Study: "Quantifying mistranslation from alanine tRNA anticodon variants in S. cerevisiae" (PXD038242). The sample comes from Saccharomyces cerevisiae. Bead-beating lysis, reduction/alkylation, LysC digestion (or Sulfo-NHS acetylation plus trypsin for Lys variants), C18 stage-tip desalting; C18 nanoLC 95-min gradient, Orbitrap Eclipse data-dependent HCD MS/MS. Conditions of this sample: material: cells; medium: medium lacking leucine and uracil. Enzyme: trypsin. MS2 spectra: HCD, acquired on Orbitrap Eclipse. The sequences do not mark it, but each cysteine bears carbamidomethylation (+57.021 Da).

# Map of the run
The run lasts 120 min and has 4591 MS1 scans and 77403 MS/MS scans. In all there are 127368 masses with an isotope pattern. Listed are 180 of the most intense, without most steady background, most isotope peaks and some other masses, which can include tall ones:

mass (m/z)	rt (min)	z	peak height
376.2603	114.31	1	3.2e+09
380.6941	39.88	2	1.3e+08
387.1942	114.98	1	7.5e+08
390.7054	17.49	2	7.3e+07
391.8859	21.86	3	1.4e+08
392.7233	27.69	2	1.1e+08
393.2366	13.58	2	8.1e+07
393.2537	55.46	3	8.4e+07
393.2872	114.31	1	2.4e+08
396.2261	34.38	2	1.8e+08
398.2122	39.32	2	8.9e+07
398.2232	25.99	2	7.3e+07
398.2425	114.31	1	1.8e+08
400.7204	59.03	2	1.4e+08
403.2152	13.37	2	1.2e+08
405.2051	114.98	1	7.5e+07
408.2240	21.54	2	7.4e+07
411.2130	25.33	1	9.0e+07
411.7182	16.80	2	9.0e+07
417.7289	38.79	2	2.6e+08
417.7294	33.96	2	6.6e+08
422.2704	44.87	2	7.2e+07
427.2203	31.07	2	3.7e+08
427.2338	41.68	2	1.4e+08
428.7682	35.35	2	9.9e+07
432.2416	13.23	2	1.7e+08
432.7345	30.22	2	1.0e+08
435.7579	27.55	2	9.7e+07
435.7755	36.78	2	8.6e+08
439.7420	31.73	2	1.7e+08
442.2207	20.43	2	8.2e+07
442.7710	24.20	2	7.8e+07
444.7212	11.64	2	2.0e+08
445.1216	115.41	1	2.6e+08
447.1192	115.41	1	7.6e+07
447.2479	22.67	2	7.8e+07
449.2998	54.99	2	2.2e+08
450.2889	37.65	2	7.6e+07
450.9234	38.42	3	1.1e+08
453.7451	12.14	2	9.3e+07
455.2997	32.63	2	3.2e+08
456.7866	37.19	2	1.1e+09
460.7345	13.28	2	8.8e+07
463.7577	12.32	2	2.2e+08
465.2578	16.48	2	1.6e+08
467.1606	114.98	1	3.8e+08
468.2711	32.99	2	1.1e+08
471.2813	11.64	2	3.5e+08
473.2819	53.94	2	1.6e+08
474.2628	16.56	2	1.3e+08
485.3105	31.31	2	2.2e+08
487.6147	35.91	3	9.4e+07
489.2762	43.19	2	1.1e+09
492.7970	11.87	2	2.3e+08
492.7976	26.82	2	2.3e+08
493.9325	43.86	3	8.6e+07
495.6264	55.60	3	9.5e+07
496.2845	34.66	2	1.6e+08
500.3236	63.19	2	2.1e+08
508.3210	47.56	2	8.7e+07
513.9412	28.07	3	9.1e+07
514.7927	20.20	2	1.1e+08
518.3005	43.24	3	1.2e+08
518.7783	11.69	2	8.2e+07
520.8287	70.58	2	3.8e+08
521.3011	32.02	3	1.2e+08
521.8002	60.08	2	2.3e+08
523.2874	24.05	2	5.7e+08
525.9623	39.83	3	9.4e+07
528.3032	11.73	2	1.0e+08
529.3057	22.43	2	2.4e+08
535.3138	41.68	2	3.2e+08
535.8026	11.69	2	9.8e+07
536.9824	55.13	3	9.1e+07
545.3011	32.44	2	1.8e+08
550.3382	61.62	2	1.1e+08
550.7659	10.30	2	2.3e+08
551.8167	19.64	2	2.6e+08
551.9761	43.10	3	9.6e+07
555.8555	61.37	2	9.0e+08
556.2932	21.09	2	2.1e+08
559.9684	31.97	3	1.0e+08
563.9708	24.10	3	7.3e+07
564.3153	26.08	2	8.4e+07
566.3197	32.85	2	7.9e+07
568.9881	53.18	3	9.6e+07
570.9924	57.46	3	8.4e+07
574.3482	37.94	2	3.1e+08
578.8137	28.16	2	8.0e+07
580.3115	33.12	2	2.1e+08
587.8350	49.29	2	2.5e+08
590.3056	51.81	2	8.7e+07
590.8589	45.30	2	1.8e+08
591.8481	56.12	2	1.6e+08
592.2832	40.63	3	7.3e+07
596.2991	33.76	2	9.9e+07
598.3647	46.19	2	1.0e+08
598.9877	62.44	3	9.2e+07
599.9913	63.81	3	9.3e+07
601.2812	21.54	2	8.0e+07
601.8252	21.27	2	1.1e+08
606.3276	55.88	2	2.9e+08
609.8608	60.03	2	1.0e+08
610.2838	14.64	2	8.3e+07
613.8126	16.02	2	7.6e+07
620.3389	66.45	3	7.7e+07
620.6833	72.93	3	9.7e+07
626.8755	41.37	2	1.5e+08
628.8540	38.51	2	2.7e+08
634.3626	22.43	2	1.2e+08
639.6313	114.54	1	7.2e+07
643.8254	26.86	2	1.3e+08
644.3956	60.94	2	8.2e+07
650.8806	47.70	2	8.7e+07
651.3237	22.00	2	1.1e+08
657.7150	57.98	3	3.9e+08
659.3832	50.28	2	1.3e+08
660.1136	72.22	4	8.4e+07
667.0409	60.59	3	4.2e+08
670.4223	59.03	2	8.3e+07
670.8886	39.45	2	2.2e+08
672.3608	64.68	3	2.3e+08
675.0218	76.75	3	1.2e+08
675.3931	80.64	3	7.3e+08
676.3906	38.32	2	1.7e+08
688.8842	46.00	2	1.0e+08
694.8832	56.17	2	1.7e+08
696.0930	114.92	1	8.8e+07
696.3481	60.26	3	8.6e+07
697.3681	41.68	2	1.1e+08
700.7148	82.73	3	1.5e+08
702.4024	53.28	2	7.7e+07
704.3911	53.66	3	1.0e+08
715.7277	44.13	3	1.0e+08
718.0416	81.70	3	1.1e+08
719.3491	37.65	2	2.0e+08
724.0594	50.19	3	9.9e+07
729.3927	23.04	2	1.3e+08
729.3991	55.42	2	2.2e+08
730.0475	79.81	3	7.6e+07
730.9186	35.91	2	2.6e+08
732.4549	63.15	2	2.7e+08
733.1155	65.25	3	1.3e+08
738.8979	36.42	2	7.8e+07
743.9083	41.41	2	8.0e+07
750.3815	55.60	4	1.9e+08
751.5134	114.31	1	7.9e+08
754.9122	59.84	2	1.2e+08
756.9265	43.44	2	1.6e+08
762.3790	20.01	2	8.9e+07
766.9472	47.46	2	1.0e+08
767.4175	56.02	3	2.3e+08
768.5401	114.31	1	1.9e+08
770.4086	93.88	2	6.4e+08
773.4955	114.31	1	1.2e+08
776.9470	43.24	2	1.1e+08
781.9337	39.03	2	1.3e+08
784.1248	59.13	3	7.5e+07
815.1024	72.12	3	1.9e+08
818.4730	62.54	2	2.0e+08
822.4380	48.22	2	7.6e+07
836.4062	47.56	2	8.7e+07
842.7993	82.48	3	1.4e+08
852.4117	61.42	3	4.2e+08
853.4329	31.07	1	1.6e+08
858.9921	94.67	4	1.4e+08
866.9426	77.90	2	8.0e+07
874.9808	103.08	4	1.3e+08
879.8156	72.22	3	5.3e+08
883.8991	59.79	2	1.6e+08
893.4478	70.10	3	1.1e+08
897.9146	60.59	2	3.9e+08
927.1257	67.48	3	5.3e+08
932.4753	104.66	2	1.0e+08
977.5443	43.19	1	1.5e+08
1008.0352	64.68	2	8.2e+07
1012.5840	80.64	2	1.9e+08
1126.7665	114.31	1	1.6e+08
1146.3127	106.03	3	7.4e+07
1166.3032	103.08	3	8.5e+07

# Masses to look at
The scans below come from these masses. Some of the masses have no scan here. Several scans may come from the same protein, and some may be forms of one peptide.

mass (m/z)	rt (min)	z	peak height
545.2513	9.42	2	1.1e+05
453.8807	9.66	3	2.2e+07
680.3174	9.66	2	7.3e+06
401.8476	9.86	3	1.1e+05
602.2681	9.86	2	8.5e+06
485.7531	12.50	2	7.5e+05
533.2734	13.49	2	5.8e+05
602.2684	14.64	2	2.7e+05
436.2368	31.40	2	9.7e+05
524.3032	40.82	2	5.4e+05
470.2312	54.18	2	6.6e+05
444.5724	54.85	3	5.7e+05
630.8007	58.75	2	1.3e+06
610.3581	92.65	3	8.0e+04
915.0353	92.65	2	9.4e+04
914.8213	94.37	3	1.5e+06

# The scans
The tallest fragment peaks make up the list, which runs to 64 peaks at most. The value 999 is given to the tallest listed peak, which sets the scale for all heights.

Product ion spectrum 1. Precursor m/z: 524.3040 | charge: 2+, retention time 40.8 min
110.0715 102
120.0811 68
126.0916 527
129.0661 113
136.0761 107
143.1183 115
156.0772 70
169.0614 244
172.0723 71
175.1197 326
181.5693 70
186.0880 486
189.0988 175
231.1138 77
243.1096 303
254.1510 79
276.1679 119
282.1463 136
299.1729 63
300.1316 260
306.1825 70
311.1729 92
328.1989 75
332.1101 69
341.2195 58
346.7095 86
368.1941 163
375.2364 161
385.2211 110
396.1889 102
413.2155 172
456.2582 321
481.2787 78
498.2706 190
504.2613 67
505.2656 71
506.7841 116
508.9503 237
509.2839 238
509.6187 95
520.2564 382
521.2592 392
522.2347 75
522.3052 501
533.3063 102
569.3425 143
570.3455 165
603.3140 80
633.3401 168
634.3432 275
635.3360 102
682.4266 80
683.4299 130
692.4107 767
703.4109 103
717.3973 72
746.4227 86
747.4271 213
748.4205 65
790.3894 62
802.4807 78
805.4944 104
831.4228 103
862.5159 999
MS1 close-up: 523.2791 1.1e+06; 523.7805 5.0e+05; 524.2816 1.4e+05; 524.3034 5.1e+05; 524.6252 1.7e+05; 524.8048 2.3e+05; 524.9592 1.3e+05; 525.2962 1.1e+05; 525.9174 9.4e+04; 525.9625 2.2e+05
Top candidate: GQGIK[Acetyl]FVTR [0.99]
Protein: Mitochondrial protein import protein MAS5 (YDJ1, P25491)
Peak assignments:
120.0811: F immonium
126.0916: K(ac)-NH3 immonium
143.1183: K(ac) immonium
169.0614: b2-NH3
175.1197: y1
186.0880: b2
243.1096: b3
276.1679: y2
299.1729: int. QGI
341.2195: int. GIK[Acetyl]
346.7095: y5++
375.2364: y3
522.3052: y4
692.4107: y5
805.4944: y6
862.5159: y7

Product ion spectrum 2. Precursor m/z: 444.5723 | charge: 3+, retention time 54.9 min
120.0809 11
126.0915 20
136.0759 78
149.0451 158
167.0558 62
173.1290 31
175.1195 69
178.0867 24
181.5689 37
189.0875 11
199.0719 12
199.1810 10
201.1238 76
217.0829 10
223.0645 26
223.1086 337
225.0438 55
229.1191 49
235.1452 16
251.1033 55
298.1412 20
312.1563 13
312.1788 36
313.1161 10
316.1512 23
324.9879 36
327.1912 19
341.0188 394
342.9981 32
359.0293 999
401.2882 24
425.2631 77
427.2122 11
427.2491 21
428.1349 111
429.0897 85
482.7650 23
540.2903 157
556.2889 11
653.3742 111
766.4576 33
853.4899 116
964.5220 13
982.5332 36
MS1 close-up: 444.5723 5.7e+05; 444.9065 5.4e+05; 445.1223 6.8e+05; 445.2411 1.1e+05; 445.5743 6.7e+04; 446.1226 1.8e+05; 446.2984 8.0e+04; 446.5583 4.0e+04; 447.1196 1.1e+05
Top candidate: SYVESLIDIHR [0.99]
Protein: Dynamin-related protein DNM1 (DNM1, P54861)
Peak assignments:
136.0759: Y immonium
175.1195: y1
223.1086: a2
251.1033: b2
298.1412: int. VES-H2O
312.1788: y2
316.1512: int. VES
327.1912: y5++
425.2631: y3
427.2491: y7++
482.7650: y8-H2O++
540.2903: y4
653.3742: y5
766.4576: y6
853.4899: y7
964.5220: y8-H2O
982.5332: y8

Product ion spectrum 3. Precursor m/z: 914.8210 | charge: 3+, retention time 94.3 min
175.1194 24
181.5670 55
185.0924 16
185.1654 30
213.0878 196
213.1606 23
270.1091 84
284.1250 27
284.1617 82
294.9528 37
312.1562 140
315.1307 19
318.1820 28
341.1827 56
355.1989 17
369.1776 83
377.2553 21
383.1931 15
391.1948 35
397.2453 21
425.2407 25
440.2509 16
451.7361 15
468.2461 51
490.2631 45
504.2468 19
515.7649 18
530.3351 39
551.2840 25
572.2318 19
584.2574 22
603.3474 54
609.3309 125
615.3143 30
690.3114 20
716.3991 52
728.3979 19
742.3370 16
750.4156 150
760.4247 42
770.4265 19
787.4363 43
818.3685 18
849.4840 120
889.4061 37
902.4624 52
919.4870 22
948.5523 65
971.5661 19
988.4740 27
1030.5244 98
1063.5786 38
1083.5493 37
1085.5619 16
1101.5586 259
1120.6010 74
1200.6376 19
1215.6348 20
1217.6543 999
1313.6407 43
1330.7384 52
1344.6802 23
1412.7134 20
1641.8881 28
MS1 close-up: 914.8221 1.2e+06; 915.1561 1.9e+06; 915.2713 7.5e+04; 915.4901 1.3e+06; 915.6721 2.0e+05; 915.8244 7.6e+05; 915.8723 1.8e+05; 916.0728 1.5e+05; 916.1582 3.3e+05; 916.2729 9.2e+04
Top candidate: IVFK[Acetyl]GEADQAPDVIPGDVVFIVSER [0.98]
Protein: Mitochondrial protein import protein MAS5 (YDJ1, P25491)
Peak assignments:
175.1194: y1
185.0924: int. PD-CO
185.1654: a2
213.0878: int. PD
213.1606: b2
270.1091: int. PGD
284.1250: int. APD
312.1562: int. PDV
315.1307: int. ADQ
318.1820: int. FK[Acetyl]
369.1776: int. PGDV
383.1931: int. APDV
391.1948: y3
425.2407: int. PDVI
451.7361: b8++
468.2461: int. PGDVV
490.2631: y4
504.2468: int. FK[Acetyl]GE
515.7649: b9++
530.3351: b4
551.2840: b10++
603.3474: y5
609.3309: y11++
615.3143: int. PGDVVF
716.3991: b6
750.4156: y6
787.4363: b7
849.4840: y7
902.4624: b8
948.5523: y8
1030.5244: b9
1063.5786: y9
1083.5493: b10-H2O
1101.5586: b10
1120.6010: y10
1200.6376: y11-NH3
1217.6543: y11
1313.6407: b12
1330.7384: y12
1412.7134: b13
1641.8881: y15

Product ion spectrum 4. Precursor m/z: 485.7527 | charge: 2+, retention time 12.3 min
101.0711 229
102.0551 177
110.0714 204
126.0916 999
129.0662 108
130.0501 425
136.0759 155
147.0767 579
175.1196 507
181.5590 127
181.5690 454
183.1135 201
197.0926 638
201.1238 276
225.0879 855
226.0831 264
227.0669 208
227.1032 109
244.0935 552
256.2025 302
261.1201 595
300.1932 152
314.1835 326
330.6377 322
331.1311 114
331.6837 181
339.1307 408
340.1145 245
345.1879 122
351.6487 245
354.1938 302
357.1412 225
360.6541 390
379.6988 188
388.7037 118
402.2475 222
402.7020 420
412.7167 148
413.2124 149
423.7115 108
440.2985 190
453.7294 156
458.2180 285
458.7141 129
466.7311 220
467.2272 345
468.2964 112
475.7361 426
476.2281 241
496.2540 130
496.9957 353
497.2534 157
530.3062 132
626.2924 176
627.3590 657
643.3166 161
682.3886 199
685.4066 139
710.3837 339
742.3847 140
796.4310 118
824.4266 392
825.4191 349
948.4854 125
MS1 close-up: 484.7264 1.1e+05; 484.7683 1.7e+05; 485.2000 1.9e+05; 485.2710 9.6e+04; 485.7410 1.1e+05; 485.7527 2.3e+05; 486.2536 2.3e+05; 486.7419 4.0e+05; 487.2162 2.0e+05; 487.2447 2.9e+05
Top candidate: EVDPQGK[Acetyl]R [0.85]
Protein: Dynamin-related protein DNM1 (DNM1, P54861)
Peak assignments:
101.0711: Q immonium
102.0551: a1
126.0916: K(ac)-NH3 immonium
175.1196: y1
201.1238: a2
314.1835: y5++
402.2475: y3
412.7167: y7-NH3++
530.3062: y4
627.3590: y5
742.3847: y6
824.4266: y7-NH3

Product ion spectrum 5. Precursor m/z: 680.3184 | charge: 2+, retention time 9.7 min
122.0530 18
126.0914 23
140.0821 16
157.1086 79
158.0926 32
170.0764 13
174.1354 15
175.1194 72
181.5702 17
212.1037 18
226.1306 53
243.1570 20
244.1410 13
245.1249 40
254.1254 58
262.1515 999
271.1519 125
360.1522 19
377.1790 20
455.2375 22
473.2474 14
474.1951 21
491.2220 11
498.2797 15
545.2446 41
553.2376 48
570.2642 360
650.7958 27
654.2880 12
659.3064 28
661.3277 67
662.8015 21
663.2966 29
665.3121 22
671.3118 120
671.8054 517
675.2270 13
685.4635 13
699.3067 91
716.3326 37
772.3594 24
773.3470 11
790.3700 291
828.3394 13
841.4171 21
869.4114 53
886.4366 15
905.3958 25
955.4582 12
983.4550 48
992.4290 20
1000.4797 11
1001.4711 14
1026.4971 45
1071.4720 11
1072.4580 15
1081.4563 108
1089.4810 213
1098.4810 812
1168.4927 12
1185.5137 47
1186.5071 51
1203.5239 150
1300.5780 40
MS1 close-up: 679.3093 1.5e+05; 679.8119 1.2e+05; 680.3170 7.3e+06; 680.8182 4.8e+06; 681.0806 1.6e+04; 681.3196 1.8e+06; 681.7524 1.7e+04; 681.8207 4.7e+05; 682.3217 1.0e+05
Top candidate: RNPSDEK[Acetyl]NDSR [0.99]
Protein: Transposon Ty1-GR2 Gag-Pol polyprotein (TY1B-GR2, Q12269) (or a close relative)
Peak assignments:
126.0914: K(ac)-NH3 immonium
157.1086: y1-H2O
158.0926: y1-NH3
175.1194: y1
212.1037: int. NP
243.1570: a2
244.1410: y2-H2O
245.1249: y2-NH3
254.1254: b2-NH3
262.1515: y2
271.1519: b2
360.1522: y3-NH3
377.1790: y3
455.2375: b4
474.1951: y4-NH3
491.2220: y4
545.2446: y9++
553.2376: b5-NH3
570.2642: b5
661.3277: y5
671.3118: prec-H2O++
671.8054: prec-NH3++
699.3067: b6
772.3594: y6-H2O
773.3470: y6-NH3
790.3700: y6
841.4171: a7
869.4114: b7
905.3958: y7
955.4582: a8
983.4550: b8
992.4290: y8
1071.4720: y9-H2O
1072.4580: y9-NH3
1081.4563: b9-NH3
1089.4810: y9
1098.4810: b9
1168.4927: b10-NH3
1185.5137: b10
1186.5071: y10-NH3
1203.5239: y10

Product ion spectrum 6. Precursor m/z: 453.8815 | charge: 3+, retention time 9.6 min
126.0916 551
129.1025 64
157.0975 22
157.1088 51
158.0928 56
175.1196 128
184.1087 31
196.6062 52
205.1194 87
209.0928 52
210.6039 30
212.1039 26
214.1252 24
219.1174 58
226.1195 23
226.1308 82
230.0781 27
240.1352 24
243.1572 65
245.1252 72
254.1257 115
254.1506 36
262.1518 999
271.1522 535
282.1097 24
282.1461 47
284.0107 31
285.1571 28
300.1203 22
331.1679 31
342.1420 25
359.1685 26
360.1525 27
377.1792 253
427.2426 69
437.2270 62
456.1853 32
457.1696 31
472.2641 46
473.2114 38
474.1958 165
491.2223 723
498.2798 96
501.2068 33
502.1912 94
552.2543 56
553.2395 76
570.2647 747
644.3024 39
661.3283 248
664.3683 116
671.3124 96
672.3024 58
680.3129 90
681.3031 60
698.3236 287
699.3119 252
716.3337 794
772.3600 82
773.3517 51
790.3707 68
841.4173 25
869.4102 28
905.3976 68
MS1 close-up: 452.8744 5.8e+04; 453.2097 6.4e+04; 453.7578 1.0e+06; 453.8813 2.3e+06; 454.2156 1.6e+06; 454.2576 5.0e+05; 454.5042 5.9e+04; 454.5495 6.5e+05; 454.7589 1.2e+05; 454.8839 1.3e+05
Same neutral mass as scan 5, at another charge and at about the same time. Recurring here: scan 5's b7, y1, y2, y3, y4, y5, y6 and y7.
Top candidate: RNPSDEK[Acetyl]NDSR [0.99]
Protein: Transposon Ty1-GR2 Gag-Pol polyprotein (TY1B-GR2, Q12269) (or a close relative)
Peak assignments:
126.0916: K(ac)-NH3 immonium
157.1088: y1-H2O
158.0928: y1-NH3
175.1196: y1
184.1087: int. NP-CO
212.1039: int. NP
219.1174: b4-H2O++
230.0781: int. ND
243.1572: a2
245.1252: y2-NH3
254.1257: b2-NH3
262.1518: y2
271.1522: b2
282.1097: int. PSD-H2O
285.1571: int. K[Acetyl]N
300.1203: int. PSD
331.1679: y5++
359.1685: y3-H2O
360.1525: y3-NH3
377.1792: y3
437.2270: b4-H2O
473.2114: y4-H2O
474.1958: y4-NH3
491.2223: y4
552.2543: b5-H2O
553.2395: b5-NH3
570.2647: b5
644.3024: y5-NH3
661.3283: y5
671.3124: a6
681.3031: b6-H2O
699.3119: b6
772.3600: y6-H2O
773.3517: y6-NH3
790.3707: y6
841.4173: a7
869.4102: b7
905.3976: y7

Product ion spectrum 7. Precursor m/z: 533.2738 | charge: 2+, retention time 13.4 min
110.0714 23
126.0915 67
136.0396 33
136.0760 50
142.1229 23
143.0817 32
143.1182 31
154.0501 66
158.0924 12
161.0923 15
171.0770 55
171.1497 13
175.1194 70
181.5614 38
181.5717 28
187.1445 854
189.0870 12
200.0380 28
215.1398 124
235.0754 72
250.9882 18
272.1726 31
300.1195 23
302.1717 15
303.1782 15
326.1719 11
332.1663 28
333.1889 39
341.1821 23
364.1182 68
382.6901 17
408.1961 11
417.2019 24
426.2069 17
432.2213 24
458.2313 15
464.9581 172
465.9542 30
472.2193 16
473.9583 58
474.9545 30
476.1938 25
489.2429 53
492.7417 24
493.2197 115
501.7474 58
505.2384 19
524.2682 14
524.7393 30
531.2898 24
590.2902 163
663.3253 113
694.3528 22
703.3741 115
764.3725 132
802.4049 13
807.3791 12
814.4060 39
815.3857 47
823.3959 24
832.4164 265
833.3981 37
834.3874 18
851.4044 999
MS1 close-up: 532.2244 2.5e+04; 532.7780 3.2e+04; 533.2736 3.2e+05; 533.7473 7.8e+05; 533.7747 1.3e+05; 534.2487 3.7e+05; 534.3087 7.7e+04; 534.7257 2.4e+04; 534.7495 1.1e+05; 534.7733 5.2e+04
Top candidate: TISTK[Acetyl]CGTR [0.99]
Protein: Dynamin-related protein DNM1 (DNM1, P54861)
Peak assignments:
126.0915: K(ac)-NH3 immonium
143.1182: K(ac) immonium
158.0924: y1-NH3
161.0923: int. ST-CO
171.0770: int. ST-H2O
175.1194: y1
187.1445: a2
189.0870: int. ST
215.1398: b2
302.1717: b3
332.1663: y5++
333.1889: y3
382.6901: y6++
417.2019: y7-H2O++
426.2069: y7++
476.1938: y4-NH3
493.2197: y4
524.2682: prec-H2O++
663.3253: y5
764.3725: y6
833.3981: y7-H2O
851.4044: y7
Probably mixed in: SM[Oxidation]ELTANER, 2+, precursor 533.75. Ions: b2 235.0754, b3 364.1182, y4 489.2429, y5 590.2902, y6 703.3741, y7 832.4164

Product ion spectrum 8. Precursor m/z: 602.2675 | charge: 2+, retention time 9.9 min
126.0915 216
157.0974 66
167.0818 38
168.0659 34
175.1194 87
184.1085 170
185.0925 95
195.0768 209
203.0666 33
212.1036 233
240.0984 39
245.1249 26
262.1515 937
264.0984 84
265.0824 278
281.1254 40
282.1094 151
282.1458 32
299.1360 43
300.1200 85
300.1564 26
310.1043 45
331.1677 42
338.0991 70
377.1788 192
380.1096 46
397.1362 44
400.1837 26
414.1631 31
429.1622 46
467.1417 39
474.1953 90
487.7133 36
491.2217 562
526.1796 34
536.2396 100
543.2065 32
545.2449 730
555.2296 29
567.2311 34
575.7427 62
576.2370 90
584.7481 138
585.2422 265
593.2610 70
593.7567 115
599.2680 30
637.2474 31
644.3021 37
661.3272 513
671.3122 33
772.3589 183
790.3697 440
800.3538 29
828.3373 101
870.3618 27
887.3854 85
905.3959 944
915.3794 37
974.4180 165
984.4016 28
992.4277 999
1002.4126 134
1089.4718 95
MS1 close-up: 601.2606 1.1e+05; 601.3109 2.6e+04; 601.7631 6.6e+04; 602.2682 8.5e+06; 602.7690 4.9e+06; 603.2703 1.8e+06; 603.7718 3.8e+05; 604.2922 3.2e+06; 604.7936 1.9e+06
Against scan 5, the neutral mass is about 156.10 Da lighter. The peaks in common include that scan's y2, y3, y4, y5, y6, y7, y8 and y9++. Shifted by that mass: that scan's b4 to 299.1360 (b3 here), b5 to 414.1631 (b4 here), b6 to 543.2065 (b5 here).
Top candidate: NPSDEK[Acetyl]NDSR [0.99]
Protein: Transposon Ty1-GR2 Gag-Pol polyprotein (TY1B-GR2, Q12269) (or a close relative)
Peak assignments:
126.0915: K(ac)-NH3 immonium
157.0974: int. PS-CO
167.0818: int. PS-H2O
175.1194: y1
184.1085: a2
185.0925: int. PS
195.0768: b2-NH3
203.0666: int. SD
212.1036: b2
245.1249: y2-NH3
262.1515: y2
281.1254: b3-H2O
282.1094: b3-NH3
282.1458: int. EK[Acetyl]-H2O
299.1360: b3
300.1200: int. PSD
300.1564: int. EK[Acetyl]
331.1677: y5++
377.1788: y3
397.1362: b4-NH3
400.1837: int. K[Acetyl]ND
414.1631: b4
429.1622: int. PSDE
474.1953: y4-NH3
487.7133: y8-H2O++
491.2217: y4
526.1796: b5-NH3
536.2396: y9-H2O++
543.2065: b5
545.2449: y9++
593.2610: prec-H2O++
593.7567: prec-NH3++
599.2680: int. PSDEK[Acetyl]
644.3021: y5-NH3
661.3272: y5
772.3589: y6-H2O
790.3697: y6
887.3854: y7-H2O
905.3959: y7
974.4180: y8-H2O
992.4277: y8

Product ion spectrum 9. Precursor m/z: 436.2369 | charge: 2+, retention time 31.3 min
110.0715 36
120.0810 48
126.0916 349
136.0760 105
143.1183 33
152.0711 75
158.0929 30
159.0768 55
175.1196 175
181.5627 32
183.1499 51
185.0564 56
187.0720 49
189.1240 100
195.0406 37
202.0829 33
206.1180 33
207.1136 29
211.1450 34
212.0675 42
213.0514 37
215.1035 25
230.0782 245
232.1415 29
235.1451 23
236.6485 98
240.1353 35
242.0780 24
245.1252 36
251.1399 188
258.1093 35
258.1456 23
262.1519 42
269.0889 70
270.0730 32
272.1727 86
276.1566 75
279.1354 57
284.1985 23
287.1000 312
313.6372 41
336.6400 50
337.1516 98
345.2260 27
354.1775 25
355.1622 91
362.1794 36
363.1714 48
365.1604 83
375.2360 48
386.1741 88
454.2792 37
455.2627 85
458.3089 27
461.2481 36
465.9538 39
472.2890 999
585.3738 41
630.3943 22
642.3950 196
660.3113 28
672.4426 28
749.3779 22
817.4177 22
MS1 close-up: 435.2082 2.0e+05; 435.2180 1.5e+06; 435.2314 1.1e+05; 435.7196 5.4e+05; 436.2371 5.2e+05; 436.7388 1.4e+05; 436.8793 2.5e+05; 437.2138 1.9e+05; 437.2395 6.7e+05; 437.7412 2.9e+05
Top candidate: DNGLPLSR [0.99]
Protein: Choline transporter (HNM1, P19807)
Peak assignments:
158.0929: y1-NH3
175.1196: y1
183.1499: int. LP-CO
202.0829: a2
211.1450: int. LP
212.0675: b2-H2O
213.0514: b2-NH3
230.0782: b2
236.6485: y4++
245.1252: y2-NH3
262.1519: y2
269.0889: b3-H2O
270.0730: b3-NH3
287.1000: b3
375.2360: y3
454.2792: y4-H2O
455.2627: y4-NH3
472.2890: y4
585.3738: y5
642.3950: y6

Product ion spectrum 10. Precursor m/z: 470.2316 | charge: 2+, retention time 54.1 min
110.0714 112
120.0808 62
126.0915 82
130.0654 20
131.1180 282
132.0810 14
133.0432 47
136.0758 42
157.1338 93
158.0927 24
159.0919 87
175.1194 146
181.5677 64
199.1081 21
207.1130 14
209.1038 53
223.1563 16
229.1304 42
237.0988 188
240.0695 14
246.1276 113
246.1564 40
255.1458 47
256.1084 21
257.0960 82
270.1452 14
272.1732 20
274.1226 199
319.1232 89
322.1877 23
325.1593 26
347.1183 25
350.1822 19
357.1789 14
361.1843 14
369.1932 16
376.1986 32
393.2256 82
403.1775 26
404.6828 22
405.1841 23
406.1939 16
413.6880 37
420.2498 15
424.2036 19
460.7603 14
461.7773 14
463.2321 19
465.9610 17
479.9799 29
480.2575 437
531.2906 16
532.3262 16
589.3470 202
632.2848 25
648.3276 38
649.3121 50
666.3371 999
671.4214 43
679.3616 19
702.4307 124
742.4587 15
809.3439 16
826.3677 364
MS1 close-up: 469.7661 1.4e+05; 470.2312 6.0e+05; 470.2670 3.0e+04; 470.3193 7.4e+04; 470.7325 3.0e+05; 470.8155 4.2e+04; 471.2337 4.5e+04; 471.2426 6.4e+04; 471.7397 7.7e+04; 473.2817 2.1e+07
Top candidate: LCWSFAR [0.99]
Protein: Choline transporter (HNM1, P19807)
Peak assignments:
120.0808: F immonium
133.0432: C(cam) immonium
158.0927: y1-NH3
159.0919: W immonium
175.1194: y1
229.1304: y2-NH3
246.1276: a2
246.1564: y2
256.1084: b2-H2O
274.1226: b2
319.1232: int. CW-CO
325.1593: y5-NH3++
347.1183: int. CW
376.1986: y3-NH3
393.2256: y3
404.6828: y6-H2O++
413.6880: y6++
463.2321: y4-NH3
480.2575: y4
648.3276: y5-H2O
649.3121: y5-NH3
666.3371: y5
809.3439: y6-NH3
826.3677: y6

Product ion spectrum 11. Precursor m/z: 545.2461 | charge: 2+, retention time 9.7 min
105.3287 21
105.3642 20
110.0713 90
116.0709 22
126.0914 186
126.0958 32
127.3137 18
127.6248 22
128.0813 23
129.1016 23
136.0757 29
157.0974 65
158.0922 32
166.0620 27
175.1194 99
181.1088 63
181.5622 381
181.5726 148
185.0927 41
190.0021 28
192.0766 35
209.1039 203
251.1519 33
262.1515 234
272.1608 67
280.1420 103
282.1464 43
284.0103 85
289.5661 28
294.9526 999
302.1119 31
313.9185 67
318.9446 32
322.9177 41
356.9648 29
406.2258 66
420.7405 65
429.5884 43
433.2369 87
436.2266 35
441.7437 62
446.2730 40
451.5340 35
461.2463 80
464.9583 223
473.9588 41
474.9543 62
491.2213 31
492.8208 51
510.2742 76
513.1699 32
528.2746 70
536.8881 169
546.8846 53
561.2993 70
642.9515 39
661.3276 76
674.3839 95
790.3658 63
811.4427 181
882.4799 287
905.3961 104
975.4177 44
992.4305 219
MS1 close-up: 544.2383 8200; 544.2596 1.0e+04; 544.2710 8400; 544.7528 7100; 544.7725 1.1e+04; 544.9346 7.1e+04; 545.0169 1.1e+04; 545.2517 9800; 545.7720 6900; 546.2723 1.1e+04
Compared with scan 8, the neutral mass is about 114.04 Da lighter. Recurring here: that scan's y1, y2, y4, y5, y6, y7 and y8. Shifted by that mass: that scan's b3 to 185.0927 (b2 here).
Top candidate: PSDEK[Acetyl]NDSR [0.99]
Protein: Transposon Ty1-GR2 Gag-Pol polyprotein (TY1B-GR2, Q12269) (or a close relative)
Peak assignments:
126.0914: K(ac)-NH3 immonium
157.0974: a2
158.0922: y1-NH3
175.1194: y1
185.0927: b2
262.1515: y2
491.2213: y4
661.3276: y5
790.3658: y6
905.3961: y7
992.4305: y8

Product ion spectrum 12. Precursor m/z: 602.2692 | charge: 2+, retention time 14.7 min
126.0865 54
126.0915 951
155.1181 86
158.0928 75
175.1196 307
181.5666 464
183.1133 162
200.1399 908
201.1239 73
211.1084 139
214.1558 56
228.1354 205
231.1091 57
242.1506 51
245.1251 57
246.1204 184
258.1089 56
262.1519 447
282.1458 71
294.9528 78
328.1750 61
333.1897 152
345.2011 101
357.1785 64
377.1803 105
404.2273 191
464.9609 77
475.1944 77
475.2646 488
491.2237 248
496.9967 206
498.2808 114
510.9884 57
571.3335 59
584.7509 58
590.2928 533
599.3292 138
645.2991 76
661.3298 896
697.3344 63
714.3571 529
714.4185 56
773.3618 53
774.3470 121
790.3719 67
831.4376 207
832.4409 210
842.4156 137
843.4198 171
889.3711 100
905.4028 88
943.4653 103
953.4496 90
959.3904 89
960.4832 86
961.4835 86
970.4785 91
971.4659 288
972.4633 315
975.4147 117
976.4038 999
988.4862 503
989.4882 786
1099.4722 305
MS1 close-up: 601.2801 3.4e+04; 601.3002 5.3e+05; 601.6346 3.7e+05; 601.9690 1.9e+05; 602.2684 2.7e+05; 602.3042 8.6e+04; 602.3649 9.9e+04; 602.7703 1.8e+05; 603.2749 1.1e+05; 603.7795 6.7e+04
Same precursor as scan 8, but 5 min later. Recurring here: scan 8's y1, y2, y3, y4, y5, y6 and y7.
Top candidate: NPSDEK[Acetyl]NDSR [0.99]
Protein: Transposon Ty1-GR2 Gag-Pol polyprotein (TY1B-GR2, Q12269) (or a close relative)
Peak assignments:
126.0915: K(ac)-NH3 immonium
158.0928: y1-NH3
175.1196: y1
245.1251: y2-NH3
262.1519: y2
377.1803: y3
491.2237: y4
661.3298: y5
790.3719: y6
905.4028: y7
975.4147: y8-NH3

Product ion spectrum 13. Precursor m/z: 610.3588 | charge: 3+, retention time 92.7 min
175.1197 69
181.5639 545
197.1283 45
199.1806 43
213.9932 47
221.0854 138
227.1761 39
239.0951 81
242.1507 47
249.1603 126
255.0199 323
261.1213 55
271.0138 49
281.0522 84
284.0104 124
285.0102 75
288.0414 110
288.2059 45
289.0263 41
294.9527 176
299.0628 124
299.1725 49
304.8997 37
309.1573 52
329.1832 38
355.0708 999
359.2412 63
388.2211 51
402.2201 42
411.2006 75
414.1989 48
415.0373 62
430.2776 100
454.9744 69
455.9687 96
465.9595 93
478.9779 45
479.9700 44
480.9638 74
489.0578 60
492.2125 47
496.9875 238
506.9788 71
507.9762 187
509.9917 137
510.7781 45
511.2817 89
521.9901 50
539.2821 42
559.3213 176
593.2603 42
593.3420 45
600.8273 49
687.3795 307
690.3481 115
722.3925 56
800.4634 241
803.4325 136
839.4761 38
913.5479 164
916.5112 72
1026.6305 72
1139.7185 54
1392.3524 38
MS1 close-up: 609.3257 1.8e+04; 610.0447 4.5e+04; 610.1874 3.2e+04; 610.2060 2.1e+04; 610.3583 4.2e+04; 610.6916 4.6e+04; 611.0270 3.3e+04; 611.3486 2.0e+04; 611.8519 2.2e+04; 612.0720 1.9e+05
Top candidate: YLDAGK[Acetyl]ILLLQEAALR [0.95]
Protein: Histone acetyltransferase GCN5 (GCN5, Q03330)
Peak assignments:
175.1197: y1
249.1603: a2
288.2059: y2
299.1725: int. AGK[Acetyl]
359.2412: y3
402.2201: b7++
414.1989: int. DAGK[Acetyl]
430.2776: y4
559.3213: y5
687.3795: y6
690.3481: b6
800.4634: y7
803.4325: b7
913.5479: y8
916.5112: b8
1026.6305: y9
1139.7185: y10

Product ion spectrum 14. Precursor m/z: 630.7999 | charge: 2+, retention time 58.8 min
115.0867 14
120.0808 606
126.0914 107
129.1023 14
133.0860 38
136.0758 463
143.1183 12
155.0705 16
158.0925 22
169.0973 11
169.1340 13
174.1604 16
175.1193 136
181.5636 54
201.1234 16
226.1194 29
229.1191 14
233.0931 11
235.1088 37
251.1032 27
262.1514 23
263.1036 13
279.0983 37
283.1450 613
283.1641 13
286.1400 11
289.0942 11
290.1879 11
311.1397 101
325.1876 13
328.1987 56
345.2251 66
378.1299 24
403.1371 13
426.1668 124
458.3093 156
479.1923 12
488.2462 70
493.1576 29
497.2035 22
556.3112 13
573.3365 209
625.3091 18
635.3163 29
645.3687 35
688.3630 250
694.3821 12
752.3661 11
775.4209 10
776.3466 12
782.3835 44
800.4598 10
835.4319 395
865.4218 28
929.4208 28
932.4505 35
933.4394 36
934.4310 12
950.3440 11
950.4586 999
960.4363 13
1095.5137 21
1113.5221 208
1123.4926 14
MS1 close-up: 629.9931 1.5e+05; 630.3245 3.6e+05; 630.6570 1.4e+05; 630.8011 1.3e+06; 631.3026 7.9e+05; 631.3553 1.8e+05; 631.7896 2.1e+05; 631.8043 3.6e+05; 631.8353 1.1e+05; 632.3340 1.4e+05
Top candidate: FYDFDDIK[Acetyl]R [0.99]
Protein: Dynamin-related protein DNM1 (DNM1, P54861)
Peak assignments:
120.0808: F immonium
126.0914: K(ac)-NH3 immonium
136.0758: Y immonium
143.1183: K(ac) immonium
158.0925: y1-NH3
175.1193: y1
201.1234: int. DI-CO
229.1191: int. DI
235.1088: int. DF-CO
251.1032: int. YD-CO
263.1036: int. DF
279.0983: int. YD
283.1450: a2
311.1397: b2
328.1987: y2-NH3
345.2251: y2
378.1299: int. DFD
426.1668: b3
458.3093: y3
493.1576: int. DFDD
556.3112: y4-NH3
573.3365: y4
688.3630: y5
835.4319: y6
932.4505: y7-H2O
933.4394: y7-NH3
950.4586: y7
1095.5137: y8-H2O
1113.5221: y8

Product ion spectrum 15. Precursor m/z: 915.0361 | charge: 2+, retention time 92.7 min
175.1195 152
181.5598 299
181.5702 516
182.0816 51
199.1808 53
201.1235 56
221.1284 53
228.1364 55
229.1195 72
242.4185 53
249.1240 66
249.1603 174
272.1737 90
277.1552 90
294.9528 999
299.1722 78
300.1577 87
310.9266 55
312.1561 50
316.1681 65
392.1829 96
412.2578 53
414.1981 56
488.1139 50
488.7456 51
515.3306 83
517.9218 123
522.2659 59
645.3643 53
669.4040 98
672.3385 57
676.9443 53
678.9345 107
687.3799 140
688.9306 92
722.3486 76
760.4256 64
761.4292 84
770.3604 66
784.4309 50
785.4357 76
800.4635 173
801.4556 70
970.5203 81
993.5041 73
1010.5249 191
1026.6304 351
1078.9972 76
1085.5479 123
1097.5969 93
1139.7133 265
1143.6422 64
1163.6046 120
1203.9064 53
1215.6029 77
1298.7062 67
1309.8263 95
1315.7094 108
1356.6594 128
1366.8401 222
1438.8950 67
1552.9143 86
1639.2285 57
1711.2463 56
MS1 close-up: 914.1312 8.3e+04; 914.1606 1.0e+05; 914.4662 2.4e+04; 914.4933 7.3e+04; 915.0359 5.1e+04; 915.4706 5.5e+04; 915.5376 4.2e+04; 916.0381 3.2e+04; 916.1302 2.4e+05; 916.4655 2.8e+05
Same neutral mass as scan 13, in a different charge state and at about the same time. Recurring here: that scan's y1, y6, y7, y9 and y10.
Top candidate: YLDAGK[Acetyl]ILLLQEAALR [0.99]
Protein: Histone acetyltransferase GCN5 (GCN5, Q03330)
Peak assignments:
175.1195: y1
249.1603: a2
277.1552: b2
299.1722: int. AGK[Acetyl]
300.1577: int. LDA
392.1829: b3
412.2578: int. AGK[Acetyl]I
414.1981: int. DAGK[Acetyl]
672.3385: b6-H2O
687.3799: y6
800.4635: y7
1026.6304: y9
1139.7133: y10
1309.8263: y11
1366.8401: y12
1552.9143: y14

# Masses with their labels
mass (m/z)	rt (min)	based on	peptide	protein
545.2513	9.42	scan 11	PSDEK[Acetyl]NDSR	TY1B-GR2 (or a close relative)
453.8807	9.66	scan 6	RNPSDEK[Acetyl]NDSR	TY1B-GR2 (or a close relative)
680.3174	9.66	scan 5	RNPSDEK[Acetyl]NDSR	TY1B-GR2 (or a close relative)
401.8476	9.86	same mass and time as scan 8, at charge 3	NPSDEK[Acetyl]NDSR	TY1B-GR2 (or a close relative)
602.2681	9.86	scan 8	NPSDEK[Acetyl]NDSR	TY1B-GR2 (or a close relative)
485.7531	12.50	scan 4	EVDPQGK[Acetyl]R	DNM1
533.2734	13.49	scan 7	TISTK[Acetyl]CGTR	DNM1
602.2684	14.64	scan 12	NPSDEK[Acetyl]NDSR	TY1B-GR2 (or a close relative)
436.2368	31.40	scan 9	DNGLPLSR	HNM1
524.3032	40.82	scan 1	GQGIK[Acetyl]FVTR	YDJ1
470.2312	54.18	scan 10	LCWSFAR	HNM1
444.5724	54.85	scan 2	SYVESLIDIHR	DNM1
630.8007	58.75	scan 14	FYDFDDIK[Acetyl]R	DNM1
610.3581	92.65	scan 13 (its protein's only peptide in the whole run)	YLDAGK[Acetyl]ILLLQEAALR	GCN5 (rests on one peptide)
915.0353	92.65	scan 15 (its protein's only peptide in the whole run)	YLDAGK[Acetyl]ILLLQEAALR	GCN5 (rests on one peptide)
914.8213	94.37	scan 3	IVFK[Acetyl]GEADQAPDVIPGDVVFIVSER	YDJ1

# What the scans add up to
- Scans 1 and 3: 2 peptides of Mitochondrial protein import protein MAS5 (YDJ1, P25491). These scans cover residues 164-172 and 230-254 of its 409 residues.
- Scans 2, 4, 7 and 14: 4 peptides of Dynamin-related protein DNM1 (DNM1, P54861). These scans cover residues 130-138, 231-238, 306-314 and 513-523 of its 757 residues.
- Scans 5, 6, 8, 11 and 12: 3 peptides of Transposon Ty1-GR2 Gag-Pol polyprotein (TY1B-GR2, Q12269). These scans cover residues 362-372 of its 1755 residues. Each could also come from a close relative.
- Scans 9 and 10: 2 peptides of Choline transporter (HNM1, P19807). These scans cover residues 370-384 of its 563 residues.